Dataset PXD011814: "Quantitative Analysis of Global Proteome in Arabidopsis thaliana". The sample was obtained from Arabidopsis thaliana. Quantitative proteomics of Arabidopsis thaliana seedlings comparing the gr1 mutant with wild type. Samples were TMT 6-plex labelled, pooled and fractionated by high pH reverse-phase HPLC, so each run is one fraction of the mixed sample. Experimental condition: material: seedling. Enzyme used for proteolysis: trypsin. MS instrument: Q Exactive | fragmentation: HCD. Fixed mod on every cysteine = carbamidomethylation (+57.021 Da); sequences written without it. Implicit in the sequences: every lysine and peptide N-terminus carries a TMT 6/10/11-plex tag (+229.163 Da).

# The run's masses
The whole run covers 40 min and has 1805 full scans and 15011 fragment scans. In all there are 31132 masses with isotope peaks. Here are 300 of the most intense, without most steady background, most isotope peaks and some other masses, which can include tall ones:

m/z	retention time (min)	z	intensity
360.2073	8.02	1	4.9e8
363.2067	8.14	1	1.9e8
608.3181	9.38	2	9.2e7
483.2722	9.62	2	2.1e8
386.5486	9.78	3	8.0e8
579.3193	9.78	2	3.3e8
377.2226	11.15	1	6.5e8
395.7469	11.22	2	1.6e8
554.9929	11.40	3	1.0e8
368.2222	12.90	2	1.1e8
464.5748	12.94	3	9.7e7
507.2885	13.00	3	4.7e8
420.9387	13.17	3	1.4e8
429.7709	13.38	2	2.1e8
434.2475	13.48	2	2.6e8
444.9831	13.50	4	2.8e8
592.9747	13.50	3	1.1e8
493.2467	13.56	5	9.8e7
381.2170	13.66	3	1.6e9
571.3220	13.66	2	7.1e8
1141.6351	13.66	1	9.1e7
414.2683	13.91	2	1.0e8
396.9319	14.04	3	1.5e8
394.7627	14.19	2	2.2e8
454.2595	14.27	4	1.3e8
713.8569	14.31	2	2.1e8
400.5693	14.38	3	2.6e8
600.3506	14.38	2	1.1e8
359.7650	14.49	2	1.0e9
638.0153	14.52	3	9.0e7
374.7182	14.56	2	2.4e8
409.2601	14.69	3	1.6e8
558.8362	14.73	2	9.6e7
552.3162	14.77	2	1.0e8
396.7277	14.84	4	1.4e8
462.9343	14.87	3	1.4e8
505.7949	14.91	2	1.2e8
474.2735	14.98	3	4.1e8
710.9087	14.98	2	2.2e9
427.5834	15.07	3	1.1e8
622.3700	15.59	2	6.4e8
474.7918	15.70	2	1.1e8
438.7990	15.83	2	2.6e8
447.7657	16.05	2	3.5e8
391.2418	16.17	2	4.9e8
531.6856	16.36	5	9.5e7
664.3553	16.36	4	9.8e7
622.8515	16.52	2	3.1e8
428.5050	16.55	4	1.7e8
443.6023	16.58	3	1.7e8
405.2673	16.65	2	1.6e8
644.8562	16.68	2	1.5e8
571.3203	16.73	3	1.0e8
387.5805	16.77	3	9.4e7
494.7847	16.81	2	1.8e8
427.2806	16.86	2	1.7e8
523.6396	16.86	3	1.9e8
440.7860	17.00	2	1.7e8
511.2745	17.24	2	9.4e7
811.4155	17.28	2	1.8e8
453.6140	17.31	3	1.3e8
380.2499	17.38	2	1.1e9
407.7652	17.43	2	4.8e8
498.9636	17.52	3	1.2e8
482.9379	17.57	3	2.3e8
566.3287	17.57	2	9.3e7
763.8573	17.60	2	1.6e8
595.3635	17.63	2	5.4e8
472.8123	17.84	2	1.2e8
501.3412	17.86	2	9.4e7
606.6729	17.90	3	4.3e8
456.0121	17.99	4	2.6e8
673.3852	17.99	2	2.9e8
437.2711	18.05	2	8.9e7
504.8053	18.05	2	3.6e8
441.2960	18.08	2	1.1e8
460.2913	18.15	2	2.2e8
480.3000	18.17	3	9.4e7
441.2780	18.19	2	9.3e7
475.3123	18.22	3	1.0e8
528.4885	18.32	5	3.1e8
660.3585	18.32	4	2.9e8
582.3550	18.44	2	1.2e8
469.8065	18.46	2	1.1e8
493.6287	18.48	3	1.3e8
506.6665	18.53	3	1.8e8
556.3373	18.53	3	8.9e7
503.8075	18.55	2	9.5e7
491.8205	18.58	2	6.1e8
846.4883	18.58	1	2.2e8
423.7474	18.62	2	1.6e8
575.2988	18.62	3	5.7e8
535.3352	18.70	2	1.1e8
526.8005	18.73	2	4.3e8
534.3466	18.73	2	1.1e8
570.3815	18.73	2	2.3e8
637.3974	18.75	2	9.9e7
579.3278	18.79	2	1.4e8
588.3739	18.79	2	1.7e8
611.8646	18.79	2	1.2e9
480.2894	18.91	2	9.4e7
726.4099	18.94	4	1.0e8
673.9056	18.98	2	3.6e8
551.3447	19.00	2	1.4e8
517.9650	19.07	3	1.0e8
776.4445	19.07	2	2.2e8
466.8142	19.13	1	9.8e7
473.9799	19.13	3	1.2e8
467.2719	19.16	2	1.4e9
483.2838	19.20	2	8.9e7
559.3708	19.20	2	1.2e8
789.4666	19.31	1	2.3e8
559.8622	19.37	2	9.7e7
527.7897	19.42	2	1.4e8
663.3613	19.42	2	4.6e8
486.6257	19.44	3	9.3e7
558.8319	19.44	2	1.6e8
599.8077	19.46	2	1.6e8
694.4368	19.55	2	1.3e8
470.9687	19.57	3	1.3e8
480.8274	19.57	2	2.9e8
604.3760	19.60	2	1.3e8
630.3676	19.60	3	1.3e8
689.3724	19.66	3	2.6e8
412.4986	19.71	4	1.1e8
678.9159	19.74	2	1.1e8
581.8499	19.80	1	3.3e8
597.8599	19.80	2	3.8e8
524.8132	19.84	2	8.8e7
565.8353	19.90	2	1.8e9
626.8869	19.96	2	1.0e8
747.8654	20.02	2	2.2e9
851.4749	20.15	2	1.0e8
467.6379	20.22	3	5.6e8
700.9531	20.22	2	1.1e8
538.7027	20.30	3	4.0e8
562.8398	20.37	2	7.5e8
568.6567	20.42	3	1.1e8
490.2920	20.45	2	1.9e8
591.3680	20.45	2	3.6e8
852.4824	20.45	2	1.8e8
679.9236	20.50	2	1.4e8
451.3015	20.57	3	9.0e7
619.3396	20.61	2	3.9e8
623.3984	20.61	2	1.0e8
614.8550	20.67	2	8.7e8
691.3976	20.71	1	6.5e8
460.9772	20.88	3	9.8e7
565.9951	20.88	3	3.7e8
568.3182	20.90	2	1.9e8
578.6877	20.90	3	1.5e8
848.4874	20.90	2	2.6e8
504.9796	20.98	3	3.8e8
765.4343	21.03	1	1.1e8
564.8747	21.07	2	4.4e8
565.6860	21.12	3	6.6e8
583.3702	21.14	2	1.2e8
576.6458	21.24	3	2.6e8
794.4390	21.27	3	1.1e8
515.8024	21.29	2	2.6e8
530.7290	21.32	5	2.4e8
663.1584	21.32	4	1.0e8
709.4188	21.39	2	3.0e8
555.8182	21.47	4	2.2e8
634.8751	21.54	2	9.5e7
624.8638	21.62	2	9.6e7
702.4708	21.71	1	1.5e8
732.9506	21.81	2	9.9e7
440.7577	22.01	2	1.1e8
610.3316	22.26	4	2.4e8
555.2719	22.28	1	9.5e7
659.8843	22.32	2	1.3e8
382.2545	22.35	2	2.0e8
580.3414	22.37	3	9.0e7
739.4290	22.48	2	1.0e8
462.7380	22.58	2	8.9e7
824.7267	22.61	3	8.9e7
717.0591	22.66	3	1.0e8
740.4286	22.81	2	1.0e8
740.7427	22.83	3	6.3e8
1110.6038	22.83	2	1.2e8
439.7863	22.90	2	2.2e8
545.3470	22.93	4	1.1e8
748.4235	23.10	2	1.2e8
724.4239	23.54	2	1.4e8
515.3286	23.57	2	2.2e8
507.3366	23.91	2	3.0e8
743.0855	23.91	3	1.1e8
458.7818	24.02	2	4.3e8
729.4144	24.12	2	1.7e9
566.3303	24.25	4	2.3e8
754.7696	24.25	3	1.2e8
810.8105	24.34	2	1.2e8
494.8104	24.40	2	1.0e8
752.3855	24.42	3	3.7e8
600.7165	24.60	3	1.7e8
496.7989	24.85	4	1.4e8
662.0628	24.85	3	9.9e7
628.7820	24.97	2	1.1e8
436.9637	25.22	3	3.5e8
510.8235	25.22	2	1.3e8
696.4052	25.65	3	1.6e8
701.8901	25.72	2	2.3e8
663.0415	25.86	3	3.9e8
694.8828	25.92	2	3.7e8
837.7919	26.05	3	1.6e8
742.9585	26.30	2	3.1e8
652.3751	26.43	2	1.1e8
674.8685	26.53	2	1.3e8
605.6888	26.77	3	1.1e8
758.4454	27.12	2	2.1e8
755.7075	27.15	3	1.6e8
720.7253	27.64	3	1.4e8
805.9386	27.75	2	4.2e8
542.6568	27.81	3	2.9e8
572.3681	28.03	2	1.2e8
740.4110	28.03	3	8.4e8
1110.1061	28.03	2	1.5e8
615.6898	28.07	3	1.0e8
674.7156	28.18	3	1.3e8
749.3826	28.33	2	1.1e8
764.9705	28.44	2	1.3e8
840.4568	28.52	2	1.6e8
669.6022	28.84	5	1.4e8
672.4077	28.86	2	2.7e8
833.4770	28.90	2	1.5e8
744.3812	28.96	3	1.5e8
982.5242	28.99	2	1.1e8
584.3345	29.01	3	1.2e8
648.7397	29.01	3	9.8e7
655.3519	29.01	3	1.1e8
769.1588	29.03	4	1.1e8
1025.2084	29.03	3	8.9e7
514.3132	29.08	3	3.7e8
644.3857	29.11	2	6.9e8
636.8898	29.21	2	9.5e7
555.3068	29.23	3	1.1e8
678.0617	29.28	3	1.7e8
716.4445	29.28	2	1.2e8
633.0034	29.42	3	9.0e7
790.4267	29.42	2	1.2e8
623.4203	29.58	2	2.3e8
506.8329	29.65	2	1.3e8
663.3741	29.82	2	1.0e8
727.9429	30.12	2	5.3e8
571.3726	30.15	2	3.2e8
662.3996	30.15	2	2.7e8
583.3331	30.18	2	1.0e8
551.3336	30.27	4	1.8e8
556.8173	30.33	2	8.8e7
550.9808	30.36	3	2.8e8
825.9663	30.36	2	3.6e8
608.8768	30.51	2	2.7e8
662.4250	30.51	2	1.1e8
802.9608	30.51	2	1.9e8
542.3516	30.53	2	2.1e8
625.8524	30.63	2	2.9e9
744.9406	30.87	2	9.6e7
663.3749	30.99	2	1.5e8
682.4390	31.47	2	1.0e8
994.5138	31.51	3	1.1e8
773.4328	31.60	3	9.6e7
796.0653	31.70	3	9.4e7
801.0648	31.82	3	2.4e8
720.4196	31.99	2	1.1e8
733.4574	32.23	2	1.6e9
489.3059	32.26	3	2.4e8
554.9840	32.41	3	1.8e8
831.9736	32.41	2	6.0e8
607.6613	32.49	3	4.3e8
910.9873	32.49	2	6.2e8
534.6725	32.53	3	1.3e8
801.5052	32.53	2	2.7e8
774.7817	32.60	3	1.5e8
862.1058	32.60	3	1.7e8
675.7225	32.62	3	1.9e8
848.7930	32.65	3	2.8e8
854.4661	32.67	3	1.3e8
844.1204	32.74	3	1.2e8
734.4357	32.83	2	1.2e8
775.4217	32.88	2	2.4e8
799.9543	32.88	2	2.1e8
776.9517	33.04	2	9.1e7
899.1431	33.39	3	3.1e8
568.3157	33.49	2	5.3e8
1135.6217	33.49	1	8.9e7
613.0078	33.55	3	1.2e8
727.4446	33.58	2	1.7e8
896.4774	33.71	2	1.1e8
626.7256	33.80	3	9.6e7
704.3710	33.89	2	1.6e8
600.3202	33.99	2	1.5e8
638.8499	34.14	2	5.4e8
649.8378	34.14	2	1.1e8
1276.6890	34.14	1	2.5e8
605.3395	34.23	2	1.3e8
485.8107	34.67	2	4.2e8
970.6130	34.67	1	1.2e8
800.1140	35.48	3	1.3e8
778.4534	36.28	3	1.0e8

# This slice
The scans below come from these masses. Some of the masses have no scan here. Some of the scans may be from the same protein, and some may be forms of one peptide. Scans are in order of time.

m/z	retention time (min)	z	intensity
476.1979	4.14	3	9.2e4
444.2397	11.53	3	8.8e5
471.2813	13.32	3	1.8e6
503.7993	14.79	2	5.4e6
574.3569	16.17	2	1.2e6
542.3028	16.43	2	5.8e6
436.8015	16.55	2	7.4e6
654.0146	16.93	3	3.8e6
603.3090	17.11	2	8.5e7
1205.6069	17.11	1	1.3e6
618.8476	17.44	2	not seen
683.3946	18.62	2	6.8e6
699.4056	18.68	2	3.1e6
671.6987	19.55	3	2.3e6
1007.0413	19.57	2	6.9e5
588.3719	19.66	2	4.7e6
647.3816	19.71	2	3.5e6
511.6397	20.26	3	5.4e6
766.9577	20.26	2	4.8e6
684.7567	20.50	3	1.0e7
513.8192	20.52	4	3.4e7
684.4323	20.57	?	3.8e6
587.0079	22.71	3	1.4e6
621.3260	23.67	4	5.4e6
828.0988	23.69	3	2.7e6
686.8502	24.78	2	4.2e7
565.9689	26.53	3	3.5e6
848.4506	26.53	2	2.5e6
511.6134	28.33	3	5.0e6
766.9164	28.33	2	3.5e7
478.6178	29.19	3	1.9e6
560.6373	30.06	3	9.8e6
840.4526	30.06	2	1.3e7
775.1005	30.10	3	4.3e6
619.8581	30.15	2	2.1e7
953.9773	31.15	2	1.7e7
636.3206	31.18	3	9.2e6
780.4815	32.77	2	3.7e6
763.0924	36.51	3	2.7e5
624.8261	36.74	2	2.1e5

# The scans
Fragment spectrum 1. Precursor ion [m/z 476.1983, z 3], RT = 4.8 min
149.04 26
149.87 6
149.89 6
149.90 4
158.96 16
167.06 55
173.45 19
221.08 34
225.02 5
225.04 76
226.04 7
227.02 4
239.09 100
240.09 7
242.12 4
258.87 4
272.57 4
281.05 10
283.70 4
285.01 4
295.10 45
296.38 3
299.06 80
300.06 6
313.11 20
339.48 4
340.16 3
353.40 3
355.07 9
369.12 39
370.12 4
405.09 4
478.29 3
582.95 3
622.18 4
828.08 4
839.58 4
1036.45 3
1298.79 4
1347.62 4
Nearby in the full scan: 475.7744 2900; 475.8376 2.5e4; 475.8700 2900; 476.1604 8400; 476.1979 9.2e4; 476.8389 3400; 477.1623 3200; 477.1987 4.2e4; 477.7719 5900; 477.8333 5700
Candidate peptides: unknown

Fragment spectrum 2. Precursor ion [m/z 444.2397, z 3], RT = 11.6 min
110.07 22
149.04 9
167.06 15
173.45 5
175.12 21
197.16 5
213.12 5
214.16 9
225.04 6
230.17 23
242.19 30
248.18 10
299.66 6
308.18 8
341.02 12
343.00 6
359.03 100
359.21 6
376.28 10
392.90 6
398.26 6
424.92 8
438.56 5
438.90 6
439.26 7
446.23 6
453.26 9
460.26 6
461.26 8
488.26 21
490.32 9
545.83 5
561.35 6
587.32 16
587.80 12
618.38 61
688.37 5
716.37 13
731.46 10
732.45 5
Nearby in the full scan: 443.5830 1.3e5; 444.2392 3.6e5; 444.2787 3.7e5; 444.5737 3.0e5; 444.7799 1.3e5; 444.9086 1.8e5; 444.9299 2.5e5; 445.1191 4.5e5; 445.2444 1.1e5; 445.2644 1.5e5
Candidate peptides: {"EEVEHFRR": "99%"}
Peaks accounted for: 110.07 -> imm(H), 175.12 -> y1, 230.17 -> whole tag, 299.66 -> y4-NH3++, 308.18 -> y4++, 359.21 -> b1, 438.56 -> precursor-NH3+++, 438.90 -> precursor-NH3+++ isotope, 460.26 -> a2, 461.26 -> y3-NH3, 488.26 -> b2, 587.32 -> b3, 688.37 -> a4, 716.37 -> b4

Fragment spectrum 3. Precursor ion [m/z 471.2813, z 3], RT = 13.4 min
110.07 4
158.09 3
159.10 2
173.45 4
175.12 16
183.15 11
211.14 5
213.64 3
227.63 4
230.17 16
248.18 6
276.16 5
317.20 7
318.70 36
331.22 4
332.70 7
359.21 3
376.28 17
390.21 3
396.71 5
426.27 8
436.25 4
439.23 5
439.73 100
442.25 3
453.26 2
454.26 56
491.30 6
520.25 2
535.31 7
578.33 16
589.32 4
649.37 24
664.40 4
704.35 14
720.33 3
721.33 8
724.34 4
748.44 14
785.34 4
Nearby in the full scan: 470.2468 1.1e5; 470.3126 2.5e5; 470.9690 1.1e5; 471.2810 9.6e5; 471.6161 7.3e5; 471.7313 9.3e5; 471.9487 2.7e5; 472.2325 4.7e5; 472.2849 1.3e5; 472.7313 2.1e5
Candidate peptides: {"SHPLVASDK": "99%"}
Peaks accounted for: 110.07 -> imm(H), 227.63 -> b2++, 230.17 -> whole tag, 276.16 -> b3++, 317.20 -> b1, 332.70 -> b4++, 376.28 -> y1, 426.27 -> a2, 436.25 -> b2-H2O, 454.26 -> b2, 491.30 -> y2, 578.33 -> y3, 649.37 -> y4, 664.40 -> b4, 748.44 -> y5

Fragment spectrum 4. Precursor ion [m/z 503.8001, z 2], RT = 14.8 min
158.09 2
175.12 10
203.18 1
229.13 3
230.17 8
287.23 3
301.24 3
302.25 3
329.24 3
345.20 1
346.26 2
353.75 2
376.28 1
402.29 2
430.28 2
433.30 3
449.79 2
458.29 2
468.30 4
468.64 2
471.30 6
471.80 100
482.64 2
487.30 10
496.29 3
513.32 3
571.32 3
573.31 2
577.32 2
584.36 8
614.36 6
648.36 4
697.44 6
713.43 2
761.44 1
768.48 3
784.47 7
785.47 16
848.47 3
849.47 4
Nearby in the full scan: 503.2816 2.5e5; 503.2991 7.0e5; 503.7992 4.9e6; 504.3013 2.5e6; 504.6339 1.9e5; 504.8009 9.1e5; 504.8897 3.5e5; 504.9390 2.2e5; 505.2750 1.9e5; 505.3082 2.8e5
Candidate peptides: {"VTM[+15.9949]AIAR": "90%"}
Peaks accounted for: 158.09 -> y1-NH3, 175.12 -> y1, 229.13 -> y2-NH3, 230.17 -> whole tag, 301.24 -> a1, 329.24 -> b1, 402.29 -> a2, 430.28 -> b2, 471.80 -> precursor-CH4SO++, 513.32 -> b3-CH4SO, 577.32 -> b3, 584.36 -> b4-CH4SO, 614.36 -> y6-CH4SO, 648.36 -> b4, 697.44 -> b5-CH4SO, 761.44 -> b5, 768.48 -> b6-CH4SO

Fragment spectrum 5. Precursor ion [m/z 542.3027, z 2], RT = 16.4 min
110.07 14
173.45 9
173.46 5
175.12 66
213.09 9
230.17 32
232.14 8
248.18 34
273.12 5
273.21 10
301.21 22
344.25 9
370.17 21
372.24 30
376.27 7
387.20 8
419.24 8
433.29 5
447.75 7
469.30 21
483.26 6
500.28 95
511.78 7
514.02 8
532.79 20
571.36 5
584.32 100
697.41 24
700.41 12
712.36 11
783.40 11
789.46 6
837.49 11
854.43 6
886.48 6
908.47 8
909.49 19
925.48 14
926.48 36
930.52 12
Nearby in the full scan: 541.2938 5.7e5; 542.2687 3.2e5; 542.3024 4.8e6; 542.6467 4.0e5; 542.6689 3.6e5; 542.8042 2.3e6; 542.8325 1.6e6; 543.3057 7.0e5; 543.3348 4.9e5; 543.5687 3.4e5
Candidate peptides: {"AAPDLPDR": "99%"}
Peaks accounted for: 175.12 -> y1, 213.09 -> int(PD), 230.17 -> whole tag, 273.12 -> y2-NH3, 273.21 -> a1, 301.21 -> b1, 344.25 -> a2, 370.17 -> y3-NH3, 372.24 -> b2, 387.20 -> y3, 469.30 -> b3, 483.26 -> y4-NH3, 500.28 -> y4, 584.32 -> b4, 697.41 -> b5, 712.36 -> y6, 783.40 -> y7, 909.49 -> b7

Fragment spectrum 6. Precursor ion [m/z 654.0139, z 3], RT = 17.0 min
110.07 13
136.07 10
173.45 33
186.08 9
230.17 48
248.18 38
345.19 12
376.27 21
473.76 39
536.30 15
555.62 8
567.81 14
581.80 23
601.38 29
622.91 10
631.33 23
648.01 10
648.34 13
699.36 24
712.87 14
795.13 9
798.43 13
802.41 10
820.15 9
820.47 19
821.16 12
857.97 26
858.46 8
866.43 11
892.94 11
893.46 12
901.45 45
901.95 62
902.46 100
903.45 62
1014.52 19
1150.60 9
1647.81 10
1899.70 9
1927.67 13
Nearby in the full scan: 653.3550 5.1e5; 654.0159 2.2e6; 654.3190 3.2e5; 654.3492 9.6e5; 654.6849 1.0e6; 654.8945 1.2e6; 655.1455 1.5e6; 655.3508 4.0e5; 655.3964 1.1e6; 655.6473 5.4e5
Candidate peptides: {"DEKDSEVYCK": "99%"}
Peaks accounted for: 136.07 -> imm(Y), 230.17 -> whole tag, 345.19 -> b1, 376.27 -> y1, 473.76 -> b4++, 536.30 -> y2, 581.80 -> b6++, 631.33 -> b7++, 648.01 -> precursor-H2O+++, 648.34 -> precursor-NH3+++, 699.36 -> y3, 712.87 -> b8++, 798.43 -> y4

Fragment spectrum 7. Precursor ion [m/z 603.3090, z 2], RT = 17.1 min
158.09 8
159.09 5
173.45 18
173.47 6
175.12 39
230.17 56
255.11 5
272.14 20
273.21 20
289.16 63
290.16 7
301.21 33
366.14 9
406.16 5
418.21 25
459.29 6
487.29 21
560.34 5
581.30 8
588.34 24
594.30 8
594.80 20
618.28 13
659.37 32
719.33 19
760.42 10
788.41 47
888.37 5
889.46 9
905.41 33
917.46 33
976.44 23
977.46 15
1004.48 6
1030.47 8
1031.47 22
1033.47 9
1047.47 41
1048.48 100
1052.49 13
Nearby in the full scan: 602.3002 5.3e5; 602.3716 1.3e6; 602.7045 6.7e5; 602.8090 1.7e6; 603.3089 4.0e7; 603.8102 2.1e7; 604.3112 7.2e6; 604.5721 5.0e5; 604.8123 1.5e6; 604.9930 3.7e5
Candidate peptides: {"AWTAEENR": "99%"}
Peaks accounted for: 158.09 -> y1-NH3, 159.09 -> imm(W), 175.12 -> y1, 230.17 -> whole tag, 272.14 -> y2-NH3, 273.21 -> a1, 289.16 -> y2, 301.21 -> b1, 418.21 -> y3, 459.29 -> a2, 487.29 -> b2, 560.34 -> a3, 588.34 -> b3, 594.30 -> precursor-H2O++, 594.80 -> precursor-NH3++, 618.28 -> y5, 659.37 -> b4, 719.33 -> y6, 760.42 -> a5, 788.41 -> b5, 888.37 -> y7-NH3, 889.46 -> a6, 905.41 -> y7, 917.46 -> b6

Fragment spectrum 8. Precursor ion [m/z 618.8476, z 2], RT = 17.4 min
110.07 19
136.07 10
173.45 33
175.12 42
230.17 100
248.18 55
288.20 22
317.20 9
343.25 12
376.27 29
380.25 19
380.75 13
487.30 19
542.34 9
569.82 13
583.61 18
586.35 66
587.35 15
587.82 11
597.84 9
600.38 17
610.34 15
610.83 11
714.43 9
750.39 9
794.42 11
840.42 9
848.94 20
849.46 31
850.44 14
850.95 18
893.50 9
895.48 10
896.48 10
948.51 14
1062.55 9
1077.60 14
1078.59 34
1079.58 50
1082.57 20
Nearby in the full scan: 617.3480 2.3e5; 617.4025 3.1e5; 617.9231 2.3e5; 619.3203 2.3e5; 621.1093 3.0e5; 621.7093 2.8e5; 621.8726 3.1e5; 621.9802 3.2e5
Candidate peptides: {"SAVINANYR": "99%"}
Peaks accounted for: 136.07 -> imm(Y), 175.12 -> y1, 230.17 -> whole tag, 317.20 -> b1, 487.30 -> b3, 600.38 -> b4, 610.34 -> precursor-NH3++, 714.43 -> b5, 750.39 -> y6, 849.46 -> y7, 1062.55 -> b8

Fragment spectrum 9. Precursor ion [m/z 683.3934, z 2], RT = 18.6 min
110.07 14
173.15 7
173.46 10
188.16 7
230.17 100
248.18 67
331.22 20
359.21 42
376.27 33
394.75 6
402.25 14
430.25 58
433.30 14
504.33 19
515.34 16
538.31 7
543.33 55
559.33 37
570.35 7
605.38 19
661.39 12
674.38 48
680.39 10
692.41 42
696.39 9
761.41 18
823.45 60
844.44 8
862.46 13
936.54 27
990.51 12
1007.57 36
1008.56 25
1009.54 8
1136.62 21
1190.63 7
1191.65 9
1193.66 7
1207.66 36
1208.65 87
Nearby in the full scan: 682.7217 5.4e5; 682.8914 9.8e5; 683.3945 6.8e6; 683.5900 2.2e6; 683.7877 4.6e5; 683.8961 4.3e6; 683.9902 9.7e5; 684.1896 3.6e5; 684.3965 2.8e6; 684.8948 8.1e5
Candidate peptides: {"EAIMSTQK": "99%"}
Peaks accounted for: 230.17 -> whole tag, 331.22 -> a1, 359.21 -> b1, 376.27 -> y1, 402.25 -> a2, 430.25 -> b2, 504.33 -> y2, 515.34 -> a3, 543.33 -> b3, 605.38 -> y3, 674.38 -> b4, 692.41 -> y4, 761.41 -> b5, 823.45 -> y5, 844.44 -> b6-H2O, 862.46 -> b6, 936.54 -> y6, 990.51 -> b7, 1007.57 -> y7

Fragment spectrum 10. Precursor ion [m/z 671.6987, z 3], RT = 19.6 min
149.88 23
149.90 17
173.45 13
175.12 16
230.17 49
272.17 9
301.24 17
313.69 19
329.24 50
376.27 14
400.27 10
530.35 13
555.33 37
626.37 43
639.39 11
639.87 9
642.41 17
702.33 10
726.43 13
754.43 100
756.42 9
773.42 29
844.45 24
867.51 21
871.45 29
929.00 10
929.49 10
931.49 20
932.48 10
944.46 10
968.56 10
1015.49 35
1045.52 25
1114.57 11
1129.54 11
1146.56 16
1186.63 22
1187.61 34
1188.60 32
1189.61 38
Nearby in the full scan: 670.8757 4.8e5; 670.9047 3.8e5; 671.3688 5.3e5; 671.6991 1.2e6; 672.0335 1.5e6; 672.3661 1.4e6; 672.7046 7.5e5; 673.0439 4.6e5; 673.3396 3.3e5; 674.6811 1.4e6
Candidate peptides: {"VPEAQITNSATPTTTPR": "99%"}
Peaks accounted for: 175.12 -> y1, 230.17 -> whole tag, 272.17 -> y2, 301.24 -> a1, 329.24 -> b1, 555.33 -> b3, 626.37 -> b4, 726.43 -> a5, 754.43 -> b5, 773.42 -> y7, 844.45 -> y8, 867.51 -> b6, 931.49 -> y9, 968.56 -> b7, 1045.52 -> y10, 1129.54 -> y11-NH3, 1146.56 -> y11

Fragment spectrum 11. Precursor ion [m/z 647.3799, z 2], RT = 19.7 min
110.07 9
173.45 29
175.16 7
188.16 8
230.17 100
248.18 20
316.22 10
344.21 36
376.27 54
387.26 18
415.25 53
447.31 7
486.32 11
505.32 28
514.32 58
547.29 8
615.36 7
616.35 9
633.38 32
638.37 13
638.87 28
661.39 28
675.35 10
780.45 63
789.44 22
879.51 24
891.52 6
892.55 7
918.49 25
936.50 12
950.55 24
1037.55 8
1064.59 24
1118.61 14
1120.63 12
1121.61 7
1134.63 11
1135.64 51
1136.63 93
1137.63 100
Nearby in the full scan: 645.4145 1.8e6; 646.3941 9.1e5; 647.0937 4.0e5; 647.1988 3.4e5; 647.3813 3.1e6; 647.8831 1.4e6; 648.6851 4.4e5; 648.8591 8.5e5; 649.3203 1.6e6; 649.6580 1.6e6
Candidate peptides: {"NAVFQEK": "99%"}
Peaks accounted for: 230.17 -> whole tag, 316.22 -> a1, 344.21 -> b1, 376.27 -> y1, 387.26 -> a2, 415.25 -> b2, 486.32 -> a3, 505.32 -> y2, 514.32 -> b3, 615.36 -> y3-H2O, 616.35 -> y3-NH3, 633.38 -> y3, 638.37 -> precursor-H2O++, 638.87 -> precursor-NH3++, 661.39 -> b4, 780.45 -> y4, 789.44 -> b5, 879.51 -> y5, 918.49 -> b6, 950.55 -> y6

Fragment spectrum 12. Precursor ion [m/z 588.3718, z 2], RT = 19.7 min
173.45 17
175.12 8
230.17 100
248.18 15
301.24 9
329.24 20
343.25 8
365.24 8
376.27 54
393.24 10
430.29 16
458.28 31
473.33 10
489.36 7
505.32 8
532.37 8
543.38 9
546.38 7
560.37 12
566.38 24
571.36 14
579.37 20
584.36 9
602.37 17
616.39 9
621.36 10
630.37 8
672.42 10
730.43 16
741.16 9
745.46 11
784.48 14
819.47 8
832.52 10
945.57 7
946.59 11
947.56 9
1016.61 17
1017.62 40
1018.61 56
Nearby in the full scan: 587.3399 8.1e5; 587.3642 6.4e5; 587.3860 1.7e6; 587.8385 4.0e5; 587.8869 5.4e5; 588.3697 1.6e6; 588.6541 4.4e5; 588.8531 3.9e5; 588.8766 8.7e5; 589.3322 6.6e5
Candidate peptides: none found

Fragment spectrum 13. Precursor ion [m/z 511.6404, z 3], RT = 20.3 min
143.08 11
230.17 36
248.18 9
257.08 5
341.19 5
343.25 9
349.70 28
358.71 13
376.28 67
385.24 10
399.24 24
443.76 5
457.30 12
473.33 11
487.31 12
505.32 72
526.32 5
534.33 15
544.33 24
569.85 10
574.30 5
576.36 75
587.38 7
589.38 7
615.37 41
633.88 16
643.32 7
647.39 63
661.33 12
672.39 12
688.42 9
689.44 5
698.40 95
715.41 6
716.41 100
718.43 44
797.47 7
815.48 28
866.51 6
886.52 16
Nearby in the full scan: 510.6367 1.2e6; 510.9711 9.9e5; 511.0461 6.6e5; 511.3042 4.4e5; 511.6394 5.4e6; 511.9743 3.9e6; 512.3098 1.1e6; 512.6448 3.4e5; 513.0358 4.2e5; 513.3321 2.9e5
Candidate peptides: {"INSATVAAAEK": "99%"}
Peaks accounted for: 143.08 -> int(AA), 230.17 -> whole tag, 343.25 -> b1, 376.28 -> y1, 457.30 -> b2, 487.31 -> y2-H2O, 505.32 -> y2, 526.32 -> b3-H2O, 544.33 -> b3, 576.36 -> y3, 615.37 -> b4, 647.39 -> y4, 698.40 -> b5-H2O, 716.41 -> b5, 718.43 -> y5, 797.47 -> b6-H2O, 815.48 -> b6, 886.52 -> b7

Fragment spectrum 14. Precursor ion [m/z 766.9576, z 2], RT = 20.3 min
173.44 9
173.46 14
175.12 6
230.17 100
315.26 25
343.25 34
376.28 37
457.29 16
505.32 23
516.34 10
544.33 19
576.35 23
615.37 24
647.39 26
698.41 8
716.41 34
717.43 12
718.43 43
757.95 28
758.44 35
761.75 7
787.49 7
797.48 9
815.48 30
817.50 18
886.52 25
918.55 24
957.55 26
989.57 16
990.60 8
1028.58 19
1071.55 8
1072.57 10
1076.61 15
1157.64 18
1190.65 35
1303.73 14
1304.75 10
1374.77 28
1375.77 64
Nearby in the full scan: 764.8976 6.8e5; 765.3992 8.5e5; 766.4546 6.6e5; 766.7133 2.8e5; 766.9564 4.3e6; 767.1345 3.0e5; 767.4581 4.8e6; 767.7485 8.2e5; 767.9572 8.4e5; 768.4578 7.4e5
The same neutral mass as scan 13, in a different charge state and at about the same time. Recurring here: scan 13's b5, b6, b7, y1, y2, y3, y4 and y5.
Candidate peptides: {"INSATVAAAEK": "99%"}
Peaks accounted for: 230.17 -> whole tag, 315.26 -> a1, 343.25 -> b1, 376.28 -> y1, 457.29 -> b2, 505.32 -> y2, 516.34 -> a3, 544.33 -> b3, 576.35 -> y3, 615.37 -> b4, 647.39 -> y4, 698.41 -> b5-H2O, 716.41 -> b5, 718.43 -> y5, 757.95 -> precursor-H2O++, 758.44 -> precursor-NH3++, 787.49 -> a6, 797.48 -> b6-H2O, 815.48 -> b6, 817.50 -> y6, 886.52 -> b7, 918.55 -> y7, 957.55 -> b8, 989.57 -> y8, 1028.58 -> b9, 1076.61 -> y9, 1157.64 -> b10, 1190.65 -> y10

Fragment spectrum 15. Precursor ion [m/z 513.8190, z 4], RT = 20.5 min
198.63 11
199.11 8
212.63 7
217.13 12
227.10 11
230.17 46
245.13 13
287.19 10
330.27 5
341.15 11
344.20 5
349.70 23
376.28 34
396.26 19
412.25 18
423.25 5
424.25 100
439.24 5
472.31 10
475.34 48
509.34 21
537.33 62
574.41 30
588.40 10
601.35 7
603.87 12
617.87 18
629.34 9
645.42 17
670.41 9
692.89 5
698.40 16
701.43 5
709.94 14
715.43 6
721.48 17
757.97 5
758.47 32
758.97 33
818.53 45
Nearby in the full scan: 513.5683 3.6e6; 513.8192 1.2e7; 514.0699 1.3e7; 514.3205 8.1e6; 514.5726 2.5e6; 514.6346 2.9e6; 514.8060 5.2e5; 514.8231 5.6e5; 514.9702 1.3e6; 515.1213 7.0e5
Candidate peptides: {"GHLPENKPFVVK": "99%"}
Peaks accounted for: 199.11 -> int(PE-CO), 212.63 -> b2++, 217.13 -> int(PF-CO), 227.10 -> int(PE), 230.17 -> whole tag, 245.13 -> int(PF), 287.19 -> b1, 341.15 -> int(PEN), 344.20 -> int(PFV), 376.28 -> y1, 396.26 -> a2, 412.25 -> b7+++, 424.25 -> b2, 439.24 -> b6++, 472.31 -> int(NK), 475.34 -> y2, 509.34 -> a3, 537.33 -> b3, 574.41 -> y3, 588.40 -> y6++, 601.35 -> int(ENK), 617.87 -> b7++, 645.42 -> y7++, 698.40 -> int(PENK), 701.43 -> y8-NH3++, 709.94 -> y8++, 721.48 -> y4, 758.47 -> y9++, 758.97 -> y9++ isotope, 818.53 -> y5

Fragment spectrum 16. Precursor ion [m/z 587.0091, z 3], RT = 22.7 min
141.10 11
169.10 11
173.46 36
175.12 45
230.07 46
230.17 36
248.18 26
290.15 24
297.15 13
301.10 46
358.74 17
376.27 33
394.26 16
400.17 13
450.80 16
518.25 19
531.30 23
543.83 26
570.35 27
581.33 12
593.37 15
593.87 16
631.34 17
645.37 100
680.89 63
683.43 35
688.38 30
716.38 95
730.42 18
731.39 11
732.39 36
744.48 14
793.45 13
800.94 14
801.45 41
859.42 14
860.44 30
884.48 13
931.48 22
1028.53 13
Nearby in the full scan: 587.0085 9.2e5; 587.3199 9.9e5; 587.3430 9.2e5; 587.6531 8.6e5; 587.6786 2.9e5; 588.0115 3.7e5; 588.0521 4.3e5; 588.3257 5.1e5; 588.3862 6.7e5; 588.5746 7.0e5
Candidate peptides: {"KEALGEVLNGDR": "99%"}
Peaks accounted for: 175.12 -> y1, 230.17 -> whole tag, 290.15 -> y2, 358.74 -> b2++, 394.26 -> b3++, 450.80 -> b4++, 543.83 -> b6++, 581.33 -> precursor-NH3+++, 593.37 -> b7++, 593.87 -> b7++ isotope, 859.42 -> y8

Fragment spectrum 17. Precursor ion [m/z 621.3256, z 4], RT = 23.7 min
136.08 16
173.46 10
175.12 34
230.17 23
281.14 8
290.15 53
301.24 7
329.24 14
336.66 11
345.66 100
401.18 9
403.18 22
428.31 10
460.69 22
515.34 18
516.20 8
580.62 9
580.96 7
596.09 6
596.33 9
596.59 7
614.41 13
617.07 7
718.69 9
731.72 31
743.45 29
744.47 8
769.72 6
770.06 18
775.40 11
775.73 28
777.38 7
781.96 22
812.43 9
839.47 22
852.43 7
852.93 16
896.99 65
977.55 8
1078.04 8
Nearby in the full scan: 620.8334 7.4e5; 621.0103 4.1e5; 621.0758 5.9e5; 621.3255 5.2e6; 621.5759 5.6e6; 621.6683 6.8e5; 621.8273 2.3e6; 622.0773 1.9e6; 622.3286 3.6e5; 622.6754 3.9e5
Candidate peptides: {"VVSVEYALKDDDERDDR": "99%"}
Peaks accounted for: 136.08 -> imm(Y), 175.12 -> y1, 230.17 -> whole tag, 281.14 -> y4++, 290.15 -> y2, 301.24 -> a1, 329.24 -> b1, 336.66 -> y5-H2O++, 345.66 -> y5++, 401.18 -> int(DER), 403.18 -> y6++, 428.31 -> b2, 460.69 -> y7++, 515.34 -> b3, 516.20 -> int(DDER), 580.62 -> y12+++, 614.41 -> b4, 617.07 -> precursor-NH3++++, 718.69 -> y16+++, 731.72 -> b15+++, 743.45 -> b5, 770.06 -> b16+++, 781.96 -> b10++, 839.47 -> b11++, 896.99 -> b12++, 977.55 -> b7

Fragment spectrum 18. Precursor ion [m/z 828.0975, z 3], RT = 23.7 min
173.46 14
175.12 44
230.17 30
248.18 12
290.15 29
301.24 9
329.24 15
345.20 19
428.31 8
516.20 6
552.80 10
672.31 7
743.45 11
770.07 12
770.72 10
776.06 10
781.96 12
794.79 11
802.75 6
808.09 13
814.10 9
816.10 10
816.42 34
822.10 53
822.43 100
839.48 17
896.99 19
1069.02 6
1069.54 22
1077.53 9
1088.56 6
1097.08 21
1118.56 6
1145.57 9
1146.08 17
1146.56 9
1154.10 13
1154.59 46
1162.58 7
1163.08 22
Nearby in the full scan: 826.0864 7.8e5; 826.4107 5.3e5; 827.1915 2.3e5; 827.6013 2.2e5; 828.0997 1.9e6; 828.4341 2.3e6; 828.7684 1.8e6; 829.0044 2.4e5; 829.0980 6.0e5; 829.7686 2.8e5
The same neutral mass as scan 17, in a different charge state and at about the same time. Shared peaks include that scan's b1, b2, b5, b10++, b11++, b12++, y1 and y2.
Candidate peptides: {"VVSVEYALKDDDERDDR": "99%"}
Peaks accounted for: 175.12 -> y1, 230.17 -> whole tag, 290.15 -> y2, 301.24 -> a1, 329.24 -> b1, 428.31 -> b2, 516.20 -> int(DDER), 672.31 -> y5-H2O, 743.45 -> b5, 781.96 -> b10++, 822.10 -> precursor-H2O+++, 822.43 -> precursor-NH3+++, 839.48 -> b11++, 896.99 -> b12++, 1069.02 -> y16-NH3++, 1077.53 -> y16++, 1088.56 -> b15-NH3++, 1097.08 -> b15++, 1145.57 -> b16-H2O++, 1146.08 -> b16-NH3++, 1154.59 -> b16++

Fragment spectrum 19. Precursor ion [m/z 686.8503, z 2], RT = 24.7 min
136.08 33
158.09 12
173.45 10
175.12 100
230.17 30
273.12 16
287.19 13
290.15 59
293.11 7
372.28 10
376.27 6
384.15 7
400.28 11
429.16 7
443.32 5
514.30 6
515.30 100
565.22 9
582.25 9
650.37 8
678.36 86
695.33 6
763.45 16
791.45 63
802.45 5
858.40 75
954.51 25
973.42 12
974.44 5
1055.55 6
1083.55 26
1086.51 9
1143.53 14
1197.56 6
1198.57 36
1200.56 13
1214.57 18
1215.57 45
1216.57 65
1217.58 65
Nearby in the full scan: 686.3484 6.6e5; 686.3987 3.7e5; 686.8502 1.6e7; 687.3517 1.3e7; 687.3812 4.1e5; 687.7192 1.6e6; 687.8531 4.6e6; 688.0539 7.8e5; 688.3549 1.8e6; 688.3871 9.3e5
Candidate peptides: {"GLDYIYEDR": "99%"}
Peaks accounted for: 136.08 -> imm(Y), 158.09 -> y1-NH3, 175.12 -> y1, 230.17 -> whole tag, 273.12 -> y2-NH3, 287.19 -> b1, 290.15 -> y2, 293.11 -> int(YE), 372.28 -> a2, 400.28 -> b2, 515.30 -> b3, 565.22 -> y4-NH3, 582.25 -> y4, 650.37 -> a4, 678.36 -> b4, 695.33 -> y5, 763.45 -> a5, 791.45 -> b5, 858.40 -> y6, 954.51 -> b6, 973.42 -> y7, 1055.55 -> a7, 1083.55 -> b7, 1086.51 -> y8, 1198.57 -> b8

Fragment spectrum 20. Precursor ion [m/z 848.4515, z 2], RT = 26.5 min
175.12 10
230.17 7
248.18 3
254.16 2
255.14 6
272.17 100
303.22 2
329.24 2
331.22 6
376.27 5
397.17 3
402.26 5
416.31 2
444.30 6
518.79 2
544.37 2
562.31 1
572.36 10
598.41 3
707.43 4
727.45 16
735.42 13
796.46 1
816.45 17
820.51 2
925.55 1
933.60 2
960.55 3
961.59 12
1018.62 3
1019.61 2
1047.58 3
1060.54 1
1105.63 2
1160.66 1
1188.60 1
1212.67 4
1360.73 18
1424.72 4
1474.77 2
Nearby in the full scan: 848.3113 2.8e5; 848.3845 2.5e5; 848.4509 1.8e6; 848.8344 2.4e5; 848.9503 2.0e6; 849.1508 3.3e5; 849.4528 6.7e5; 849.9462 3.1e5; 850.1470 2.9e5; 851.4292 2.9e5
Candidate peptides: {"TIQYLIGSGM[+15.9949]DPR": "99%"}
Peaks accounted for: 175.12 -> y1, 230.17 -> whole tag, 254.16 -> y2-H2O, 255.14 -> y2-NH3, 272.17 -> y2, 303.22 -> a1, 331.22 -> b1, 416.31 -> a2, 444.30 -> b2, 544.37 -> a3, 572.36 -> b3, 707.43 -> a4, 735.42 -> b4, 816.45 -> precursor-CH4SO++, 961.59 -> b6, 1018.62 -> b7, 1060.54 -> y10-CH4SO, 1105.63 -> b8, 1188.60 -> y11-CH4SO, 1360.73 -> b11-CH4SO, 1424.72 -> b11

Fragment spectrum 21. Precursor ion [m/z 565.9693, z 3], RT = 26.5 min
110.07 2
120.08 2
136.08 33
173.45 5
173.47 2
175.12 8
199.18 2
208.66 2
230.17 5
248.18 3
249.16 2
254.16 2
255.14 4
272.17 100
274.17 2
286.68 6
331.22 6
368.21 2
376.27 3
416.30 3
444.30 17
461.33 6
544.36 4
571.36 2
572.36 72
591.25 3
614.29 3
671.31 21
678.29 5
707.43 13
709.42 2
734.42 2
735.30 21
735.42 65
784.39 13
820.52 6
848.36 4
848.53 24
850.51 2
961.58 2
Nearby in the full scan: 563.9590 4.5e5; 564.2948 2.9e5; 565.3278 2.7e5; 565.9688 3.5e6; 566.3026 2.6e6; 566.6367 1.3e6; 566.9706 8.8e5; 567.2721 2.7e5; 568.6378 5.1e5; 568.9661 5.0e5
The same neutral mass as scan 20, in a different charge state and at about the same time. The peaks in common include that scan's b1, b2, b3, b4, b6, y1 and y2.
Candidate peptides: {"TIQYLIGSGM[+15.9949]DPR": "99%"}
Peaks accounted for: 136.08 -> imm(Y), 175.12 -> y1, 230.17 -> whole tag, 254.16 -> y2-H2O, 255.14 -> y2-NH3, 272.17 -> y2, 331.22 -> b1, 416.30 -> a2, 444.30 -> b2, 544.36 -> a3, 572.36 -> b3, 591.25 -> y5, 614.29 -> y6-CH4SO, 671.31 -> y7-CH4SO, 678.29 -> y6, 707.43 -> a4, 735.30 -> y7, 735.42 -> b4, 784.39 -> y8-CH4SO, 961.58 -> b6

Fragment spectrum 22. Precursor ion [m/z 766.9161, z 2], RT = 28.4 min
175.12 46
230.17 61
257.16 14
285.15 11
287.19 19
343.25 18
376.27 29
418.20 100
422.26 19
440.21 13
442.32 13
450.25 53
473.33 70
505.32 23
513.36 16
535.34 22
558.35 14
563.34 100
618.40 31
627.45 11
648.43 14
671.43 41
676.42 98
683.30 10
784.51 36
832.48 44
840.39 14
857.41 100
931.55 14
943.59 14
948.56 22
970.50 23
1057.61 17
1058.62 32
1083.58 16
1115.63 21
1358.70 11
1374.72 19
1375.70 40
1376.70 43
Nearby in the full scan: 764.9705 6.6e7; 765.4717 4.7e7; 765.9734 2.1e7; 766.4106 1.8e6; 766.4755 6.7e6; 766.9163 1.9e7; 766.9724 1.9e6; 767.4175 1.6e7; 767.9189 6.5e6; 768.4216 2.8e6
Candidate peptides: {"GYIIPGLGDAGDR": "99%"}
Peaks accounted for: 175.12 -> y1, 230.17 -> whole tag, 287.19 -> b1, 418.20 -> y4, 422.26 -> a2, 440.21 -> int(PGLGD), 450.25 -> b2, 535.34 -> a3, 563.34 -> b3, 648.43 -> a4, 676.42 -> b4, 840.39 -> y9-NH3, 857.41 -> y9, 943.59 -> b7, 970.50 -> y10, 1083.58 -> y11, 1115.63 -> b9

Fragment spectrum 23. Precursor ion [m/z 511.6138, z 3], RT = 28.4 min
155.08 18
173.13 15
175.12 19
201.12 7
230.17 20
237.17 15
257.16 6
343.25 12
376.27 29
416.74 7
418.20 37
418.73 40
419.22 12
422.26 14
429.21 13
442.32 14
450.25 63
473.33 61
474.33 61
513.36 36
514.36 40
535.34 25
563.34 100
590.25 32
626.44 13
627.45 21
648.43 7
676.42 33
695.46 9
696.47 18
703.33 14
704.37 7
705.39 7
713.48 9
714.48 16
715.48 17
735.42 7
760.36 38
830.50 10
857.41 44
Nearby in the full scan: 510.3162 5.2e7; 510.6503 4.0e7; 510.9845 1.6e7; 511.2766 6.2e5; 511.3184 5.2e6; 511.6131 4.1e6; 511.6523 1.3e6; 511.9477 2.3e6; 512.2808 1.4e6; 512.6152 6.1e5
Same neutral mass as scan 22, at another charge and at about the same time. Recurring here: scan 22's b2, b3, b4, y1, y4 and y9.
Candidate peptides: {"GYIIPGLGDAGDR": "99%"}
Peaks accounted for: 155.08 -> int(PG), 175.12 -> y1, 230.17 -> whole tag, 418.20 -> y4, 422.26 -> a2, 429.21 -> y9++, 450.25 -> b2, 535.34 -> a3, 563.34 -> b3, 590.25 -> y6, 648.43 -> a4, 676.42 -> b4, 703.33 -> y7, 760.36 -> y8, 830.50 -> b6, 857.41 -> y9

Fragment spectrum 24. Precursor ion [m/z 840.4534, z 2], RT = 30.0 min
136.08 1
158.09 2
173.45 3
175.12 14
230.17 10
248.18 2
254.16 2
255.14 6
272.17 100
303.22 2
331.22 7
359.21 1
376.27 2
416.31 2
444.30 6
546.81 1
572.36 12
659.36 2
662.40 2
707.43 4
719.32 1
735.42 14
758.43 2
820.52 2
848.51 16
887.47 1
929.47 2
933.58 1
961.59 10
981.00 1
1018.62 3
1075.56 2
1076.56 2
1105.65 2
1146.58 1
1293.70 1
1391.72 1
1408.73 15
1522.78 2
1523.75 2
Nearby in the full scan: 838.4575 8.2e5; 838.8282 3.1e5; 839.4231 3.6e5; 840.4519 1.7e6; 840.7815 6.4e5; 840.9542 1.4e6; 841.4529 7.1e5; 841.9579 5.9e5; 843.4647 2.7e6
Relative to scan 21, this peptide measures about 15.99 Da lighter. Shared peaks include that scan's b1, b2, b3, b4, b6, y1 and y2.
Candidate peptides: {"TIQYLIGSGMDPR": "99%"}
Peaks accounted for: 136.08 -> imm(Y), 158.09 -> y1-NH3, 175.12 -> y1, 230.17 -> whole tag, 254.16 -> y2-H2O, 255.14 -> y2-NH3, 272.17 -> y2, 303.22 -> a1, 331.22 -> b1, 416.31 -> a2, 444.30 -> b2, 572.36 -> b3, 707.43 -> a4, 735.42 -> b4, 848.51 -> b5, 961.59 -> b6, 1018.62 -> b7, 1105.65 -> b8, 1293.70 -> b10, 1391.72 -> b11-NH3, 1408.73 -> b11

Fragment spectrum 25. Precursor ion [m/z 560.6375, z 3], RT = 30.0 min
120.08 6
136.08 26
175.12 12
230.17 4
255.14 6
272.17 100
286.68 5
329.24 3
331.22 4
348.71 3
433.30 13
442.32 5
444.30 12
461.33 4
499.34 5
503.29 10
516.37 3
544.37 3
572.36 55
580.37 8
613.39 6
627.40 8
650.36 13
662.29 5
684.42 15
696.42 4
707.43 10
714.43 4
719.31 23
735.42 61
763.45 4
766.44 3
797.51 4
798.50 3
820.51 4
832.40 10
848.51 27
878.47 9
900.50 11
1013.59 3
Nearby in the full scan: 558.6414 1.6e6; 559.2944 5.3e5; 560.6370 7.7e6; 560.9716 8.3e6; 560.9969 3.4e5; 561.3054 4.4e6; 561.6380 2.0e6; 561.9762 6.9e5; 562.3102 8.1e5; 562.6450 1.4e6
The same neutral mass as scan 24, at another charge and at about the same time. Recurring here: scan 24's b1, b2, b3, b4, b5, y1 and y2.
Candidate peptides: {"TIQYLIGSGMDPR": "99%"}
Peaks accounted for: 136.08 -> imm(Y), 175.12 -> y1, 230.17 -> whole tag, 255.14 -> y2-NH3, 272.17 -> y2, 331.22 -> b1, 444.30 -> b2, 544.37 -> a3, 572.36 -> b3, 662.29 -> y6, 707.43 -> a4, 719.31 -> y7, 735.42 -> b4, 820.51 -> a5, 832.40 -> y8, 848.51 -> b5

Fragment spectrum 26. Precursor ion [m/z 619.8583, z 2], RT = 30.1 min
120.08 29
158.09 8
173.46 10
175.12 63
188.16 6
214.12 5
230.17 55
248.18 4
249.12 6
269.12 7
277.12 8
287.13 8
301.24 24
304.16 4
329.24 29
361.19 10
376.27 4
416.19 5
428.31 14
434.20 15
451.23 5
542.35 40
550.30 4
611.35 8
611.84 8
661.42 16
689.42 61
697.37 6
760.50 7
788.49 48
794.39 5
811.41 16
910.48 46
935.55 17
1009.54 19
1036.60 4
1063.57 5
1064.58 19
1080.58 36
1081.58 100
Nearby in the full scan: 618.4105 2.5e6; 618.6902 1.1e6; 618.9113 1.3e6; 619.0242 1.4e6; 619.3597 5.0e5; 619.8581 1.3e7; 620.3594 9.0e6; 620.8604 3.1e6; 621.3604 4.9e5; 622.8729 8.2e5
Candidate peptides: {"VVNFVFER": "99%"}
Peaks accounted for: 120.08 -> imm(F), 158.09 -> y1-NH3, 175.12 -> y1, 214.12 -> int(VN), 230.17 -> whole tag, 249.12 -> int(FE-CO), 277.12 -> int(FE), 287.13 -> y2-NH3, 301.24 -> a1, 304.16 -> y2, 329.24 -> b1, 361.19 -> int(VNF), 428.31 -> b2, 434.20 -> y3-NH3, 451.23 -> y3, 542.35 -> b3, 550.30 -> y4, 611.35 -> precursor-NH3++, 661.42 -> a4, 689.42 -> b4, 697.37 -> y5, 760.50 -> a5, 788.49 -> b5, 794.39 -> y6-NH3, 811.41 -> y6, 910.48 -> y7, 935.55 -> b6

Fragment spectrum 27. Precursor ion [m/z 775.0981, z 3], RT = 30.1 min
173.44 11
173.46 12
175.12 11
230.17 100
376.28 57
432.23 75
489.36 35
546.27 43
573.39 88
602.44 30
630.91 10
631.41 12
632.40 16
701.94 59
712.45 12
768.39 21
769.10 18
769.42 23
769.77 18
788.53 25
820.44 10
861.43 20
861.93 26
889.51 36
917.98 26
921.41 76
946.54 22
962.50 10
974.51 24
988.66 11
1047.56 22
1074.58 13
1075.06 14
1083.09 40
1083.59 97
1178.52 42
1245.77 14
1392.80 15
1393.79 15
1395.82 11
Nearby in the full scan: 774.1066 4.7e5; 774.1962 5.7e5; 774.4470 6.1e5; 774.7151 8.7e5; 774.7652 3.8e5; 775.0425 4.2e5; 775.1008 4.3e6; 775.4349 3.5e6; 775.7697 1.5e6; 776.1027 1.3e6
Candidate peptides: {"SDNPYDAADKWLLK": "99%"}
Peaks accounted for: 230.17 -> whole tag, 376.28 -> y1, 432.23 -> b2, 489.36 -> y2, 546.27 -> b3, 573.39 -> y5++, 602.44 -> y3, 630.91 -> y6++, 631.41 -> y6++ isotope, 701.94 -> y8++, 768.39 -> b10++, 769.10 -> precursor-H2O+++, 769.42 -> precursor-NH3+++, 788.53 -> y4, 861.43 -> b11++, 861.93 -> b11++ isotope, 889.51 -> y11++, 917.98 -> b12++, 921.41 -> b6, 946.54 -> y12++, 974.51 -> b13++, 1178.52 -> b9

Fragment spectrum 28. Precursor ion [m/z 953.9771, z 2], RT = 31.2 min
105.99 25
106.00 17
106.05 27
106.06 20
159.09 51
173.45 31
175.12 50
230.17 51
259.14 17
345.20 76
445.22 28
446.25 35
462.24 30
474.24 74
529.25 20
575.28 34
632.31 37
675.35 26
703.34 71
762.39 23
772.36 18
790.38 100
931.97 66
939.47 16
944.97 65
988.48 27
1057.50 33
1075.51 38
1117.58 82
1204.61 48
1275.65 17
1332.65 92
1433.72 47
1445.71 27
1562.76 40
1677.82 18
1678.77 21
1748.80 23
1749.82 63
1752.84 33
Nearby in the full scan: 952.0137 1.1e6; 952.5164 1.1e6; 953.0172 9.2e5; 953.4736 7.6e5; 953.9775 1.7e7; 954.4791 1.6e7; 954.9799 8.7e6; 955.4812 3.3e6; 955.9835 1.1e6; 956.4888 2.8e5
Candidate peptides: {"DETGASPTSWAIWTR": "99%"}
Peaks accounted for: 159.09 -> imm(W), 175.12 -> y1, 230.17 -> whole tag, 259.14 -> y2-NH3, 345.20 -> b1, 445.22 -> y3-NH3, 446.25 -> a2, 462.24 -> y3, 474.24 -> b2, 632.31 -> b4, 675.35 -> a5, 703.34 -> b5, 772.36 -> b6-H2O, 790.38 -> b6, 944.97 -> precursor-H2O++, 988.48 -> b8, 1057.50 -> b9-H2O, 1075.51 -> b9, 1117.58 -> y9, 1204.61 -> y10, 1275.65 -> y11, 1433.72 -> y13, 1445.71 -> b12, 1562.76 -> y14

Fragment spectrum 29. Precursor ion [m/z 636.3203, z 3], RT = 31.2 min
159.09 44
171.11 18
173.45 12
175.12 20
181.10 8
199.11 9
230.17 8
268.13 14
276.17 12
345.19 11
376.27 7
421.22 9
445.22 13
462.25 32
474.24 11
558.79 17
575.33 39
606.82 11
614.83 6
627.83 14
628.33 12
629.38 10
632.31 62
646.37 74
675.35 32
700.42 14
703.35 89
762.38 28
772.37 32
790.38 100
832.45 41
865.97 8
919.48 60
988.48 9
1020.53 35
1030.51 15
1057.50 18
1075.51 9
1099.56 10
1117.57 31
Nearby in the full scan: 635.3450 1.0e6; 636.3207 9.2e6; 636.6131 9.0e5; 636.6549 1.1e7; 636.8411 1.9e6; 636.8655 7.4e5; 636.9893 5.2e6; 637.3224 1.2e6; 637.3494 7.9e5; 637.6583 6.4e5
Same neutral mass as scan 28, at another charge and at about the same time. Shared peaks include that scan's b4, b5, b6, b8, b9, y1, y3 and y9.
Candidate peptides: {"DETGASPTSWAIWTR": "99%"}
Peaks accounted for: 159.09 -> imm(W), 171.11 -> int(PT-CO), 175.12 -> y1, 181.10 -> int(PT-H2O), 199.11 -> int(PT), 230.17 -> whole tag, 276.17 -> y2, 345.19 -> b1, 445.22 -> y3-NH3, 462.25 -> y3, 474.24 -> b2, 575.33 -> y4, 632.31 -> b4, 646.37 -> y5, 675.35 -> a5, 703.35 -> b5, 762.38 -> a6, 772.37 -> b6-H2O, 790.38 -> b6, 832.45 -> y6, 919.48 -> y7, 988.48 -> b8, 1020.53 -> y8, 1057.50 -> b9-H2O, 1075.51 -> b9, 1099.56 -> y9-H2O, 1117.57 -> y9

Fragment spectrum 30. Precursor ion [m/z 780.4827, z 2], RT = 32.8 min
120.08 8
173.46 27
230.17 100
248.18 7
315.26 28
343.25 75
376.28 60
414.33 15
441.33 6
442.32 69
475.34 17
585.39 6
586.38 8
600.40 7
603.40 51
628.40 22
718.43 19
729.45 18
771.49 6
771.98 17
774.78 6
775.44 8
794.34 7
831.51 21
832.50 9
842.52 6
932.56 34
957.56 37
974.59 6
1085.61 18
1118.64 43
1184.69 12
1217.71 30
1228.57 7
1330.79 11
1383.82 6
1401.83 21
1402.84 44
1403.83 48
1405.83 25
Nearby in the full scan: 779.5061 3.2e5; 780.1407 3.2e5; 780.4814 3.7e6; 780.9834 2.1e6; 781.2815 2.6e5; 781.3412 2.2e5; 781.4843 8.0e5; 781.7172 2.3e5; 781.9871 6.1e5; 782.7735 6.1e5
Candidate peptides: {"LVWTLDQVK": "99%"}
Peaks accounted for: 230.17 -> whole tag, 315.26 -> a1, 343.25 -> b1, 376.28 -> y1, 414.33 -> a2, 442.32 -> b2, 475.34 -> y2, 585.39 -> y3-H2O, 586.38 -> y3-NH3, 600.40 -> a3, 603.40 -> y3, 628.40 -> b3, 718.43 -> y4, 729.45 -> b4, 831.51 -> y5, 842.52 -> b5, 932.56 -> y6, 957.56 -> b6, 1085.61 -> b7, 1118.64 -> y7, 1184.69 -> b8, 1217.71 -> y8

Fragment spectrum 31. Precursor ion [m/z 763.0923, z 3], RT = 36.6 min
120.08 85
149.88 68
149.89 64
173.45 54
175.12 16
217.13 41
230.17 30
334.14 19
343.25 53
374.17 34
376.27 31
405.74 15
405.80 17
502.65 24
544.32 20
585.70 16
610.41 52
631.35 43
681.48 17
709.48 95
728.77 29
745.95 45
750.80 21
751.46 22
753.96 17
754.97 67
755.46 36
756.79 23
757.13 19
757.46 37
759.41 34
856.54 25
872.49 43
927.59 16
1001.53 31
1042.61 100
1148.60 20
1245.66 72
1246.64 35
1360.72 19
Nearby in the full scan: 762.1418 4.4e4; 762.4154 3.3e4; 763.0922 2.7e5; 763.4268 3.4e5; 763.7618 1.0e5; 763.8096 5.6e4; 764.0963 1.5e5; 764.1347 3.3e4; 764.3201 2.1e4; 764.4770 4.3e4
Candidate peptides: {"LPLGVFADPFELQSLQQR": "99%"}
Peaks accounted for: 120.08 -> imm(F), 175.12 -> y1, 230.17 -> whole tag, 334.14 -> int(FAD), 343.25 -> b1, 374.17 -> int(PFE), 544.32 -> y4, 610.41 -> b4, 631.35 -> y5, 709.48 -> b5, 759.41 -> y6, 856.54 -> b6, 872.49 -> y7, 927.59 -> b7, 1001.53 -> y8, 1042.61 -> b8, 1148.60 -> y9, 1245.66 -> y10

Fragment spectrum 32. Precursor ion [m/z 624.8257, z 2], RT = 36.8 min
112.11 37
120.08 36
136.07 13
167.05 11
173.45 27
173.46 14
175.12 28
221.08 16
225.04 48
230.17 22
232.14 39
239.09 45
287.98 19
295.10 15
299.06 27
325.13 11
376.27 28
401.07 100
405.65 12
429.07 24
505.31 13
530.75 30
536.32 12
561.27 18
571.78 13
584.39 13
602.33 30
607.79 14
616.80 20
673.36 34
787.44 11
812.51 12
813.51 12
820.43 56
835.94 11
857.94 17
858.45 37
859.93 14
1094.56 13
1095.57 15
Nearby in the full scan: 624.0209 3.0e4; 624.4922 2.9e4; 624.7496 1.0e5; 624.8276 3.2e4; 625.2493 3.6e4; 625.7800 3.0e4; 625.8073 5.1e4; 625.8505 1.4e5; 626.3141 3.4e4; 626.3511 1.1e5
Candidate peptides: no reliable match

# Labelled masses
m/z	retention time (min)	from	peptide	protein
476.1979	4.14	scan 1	no label	-
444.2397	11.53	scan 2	EEVEHFRR	TMN3
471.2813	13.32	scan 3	SHPLVASDK	SAP domain-containing protein (A0A178V0X9)
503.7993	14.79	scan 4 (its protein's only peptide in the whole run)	VTM[+15.9949]AIAR	PUMPKIN (rests on one peptide)
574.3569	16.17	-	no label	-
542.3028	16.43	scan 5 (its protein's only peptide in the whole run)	AAPDLPDR	STA1 (rests on one peptide)
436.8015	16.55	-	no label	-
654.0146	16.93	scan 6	DEKDSEVYCK	TMN3
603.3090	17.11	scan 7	AWTAEENR	FAB2 (or a close relative)
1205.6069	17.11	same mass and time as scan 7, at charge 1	AWTAEENR	FAB2 (or a close relative)
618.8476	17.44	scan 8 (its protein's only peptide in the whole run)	SAVINANYR	At3g02320 (rests on one peptide)
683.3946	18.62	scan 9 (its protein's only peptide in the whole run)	EAIMSTQK	At4g24930 (rests on one peptide)
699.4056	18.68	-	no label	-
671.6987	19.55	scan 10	VPEAQITNSATPTTTPR	SAP domain-containing protein (A0A178V0X9)
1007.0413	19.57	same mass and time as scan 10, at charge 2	VPEAQITNSATPTTTPR	SAP domain-containing protein (A0A178V0X9)
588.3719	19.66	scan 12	no label	-
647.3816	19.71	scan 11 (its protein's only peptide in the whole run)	NAVFQEK	Uncharacterized protein AT4g34150 (O49490) (rests on one peptide)
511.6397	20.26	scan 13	INSATVAAAEK	SAP domain-containing protein (A0A178V0X9)
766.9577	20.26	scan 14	INSATVAAAEK	SAP domain-containing protein (A0A178V0X9)
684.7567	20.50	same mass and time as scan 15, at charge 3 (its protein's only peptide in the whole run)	GHLPENKPFVVK	RPL27AB (or a close relative) (rests on one peptide)
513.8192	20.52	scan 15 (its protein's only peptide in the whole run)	GHLPENKPFVVK	RPL27AB (or a close relative) (rests on one peptide)
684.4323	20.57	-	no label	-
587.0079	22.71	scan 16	KEALGEVLNGDR	TMN3 (or a close relative)
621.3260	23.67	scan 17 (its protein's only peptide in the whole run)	VVSVEYALKDDDERDDR	RS31 (rests on one peptide)
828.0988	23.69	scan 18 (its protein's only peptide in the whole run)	VVSVEYALKDDDERDDR	RS31 (rests on one peptide)
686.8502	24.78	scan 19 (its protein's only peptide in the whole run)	GLDYIYEDR	ndhO (rests on one peptide)
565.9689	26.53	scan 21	TIQYLIGSGM[+15.9949]DPR	FAB2
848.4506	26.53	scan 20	TIQYLIGSGM[+15.9949]DPR	FAB2
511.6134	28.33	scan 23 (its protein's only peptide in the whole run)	GYIIPGLGDAGDR	UPP (rests on one peptide)
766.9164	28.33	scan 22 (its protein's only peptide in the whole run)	GYIIPGLGDAGDR	UPP (rests on one peptide)
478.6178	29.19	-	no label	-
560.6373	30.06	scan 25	TIQYLIGSGMDPR	FAB2
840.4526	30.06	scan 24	TIQYLIGSGMDPR	FAB2
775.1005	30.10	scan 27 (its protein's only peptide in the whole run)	SDNPYDAADKWLLK	hypothetical protein (A0A7G2EML3) (rests on one peptide)
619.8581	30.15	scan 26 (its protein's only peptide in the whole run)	VVNFVFER	Protein CHAPERONE-LIKE PROTEIN OF POR1, chloroplastic (A0A5S9XJR6) (rests on one peptide)
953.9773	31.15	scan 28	DETGASPTSWAIWTR	FAB2
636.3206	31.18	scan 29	DETGASPTSWAIWTR	FAB2
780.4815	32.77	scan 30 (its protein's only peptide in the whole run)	LVWTLDQVK	STR1 (rests on one peptide)
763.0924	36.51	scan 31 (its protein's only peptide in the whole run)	LPLGVFADPFELQSLQQR	MSD23.3 (rests on one peptide)
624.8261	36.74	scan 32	no label	-

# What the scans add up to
- Scans 2, 6 and 16: 3 peptides of Transmembrane 9 superfamily member 3 (TMN3, Q9ZPS7). These scans cover residues 71-82, 94-103 and 109-116 of its 592 residues. 1 of the peptides could also come from a close relative.
- Scans 3, 10, 13 and 14: 3 peptides of SAP domain-containing protein (AXX17_At4g45060, A0A178V0X9). These scans cover residues 58-68, 370-378 and 407-423 of its 635 residues.
- Scans 7, 20, 21, 24, 25, 28 and 29: 3 peptides of Stearoyl-[acyl-carrier-protein] 9-desaturase 7, chloroplastic (FAB2, O22832). These scans cover residues 161-183 and 206-218 of its 401 residues. 1 of the peptides could also come from a close relative.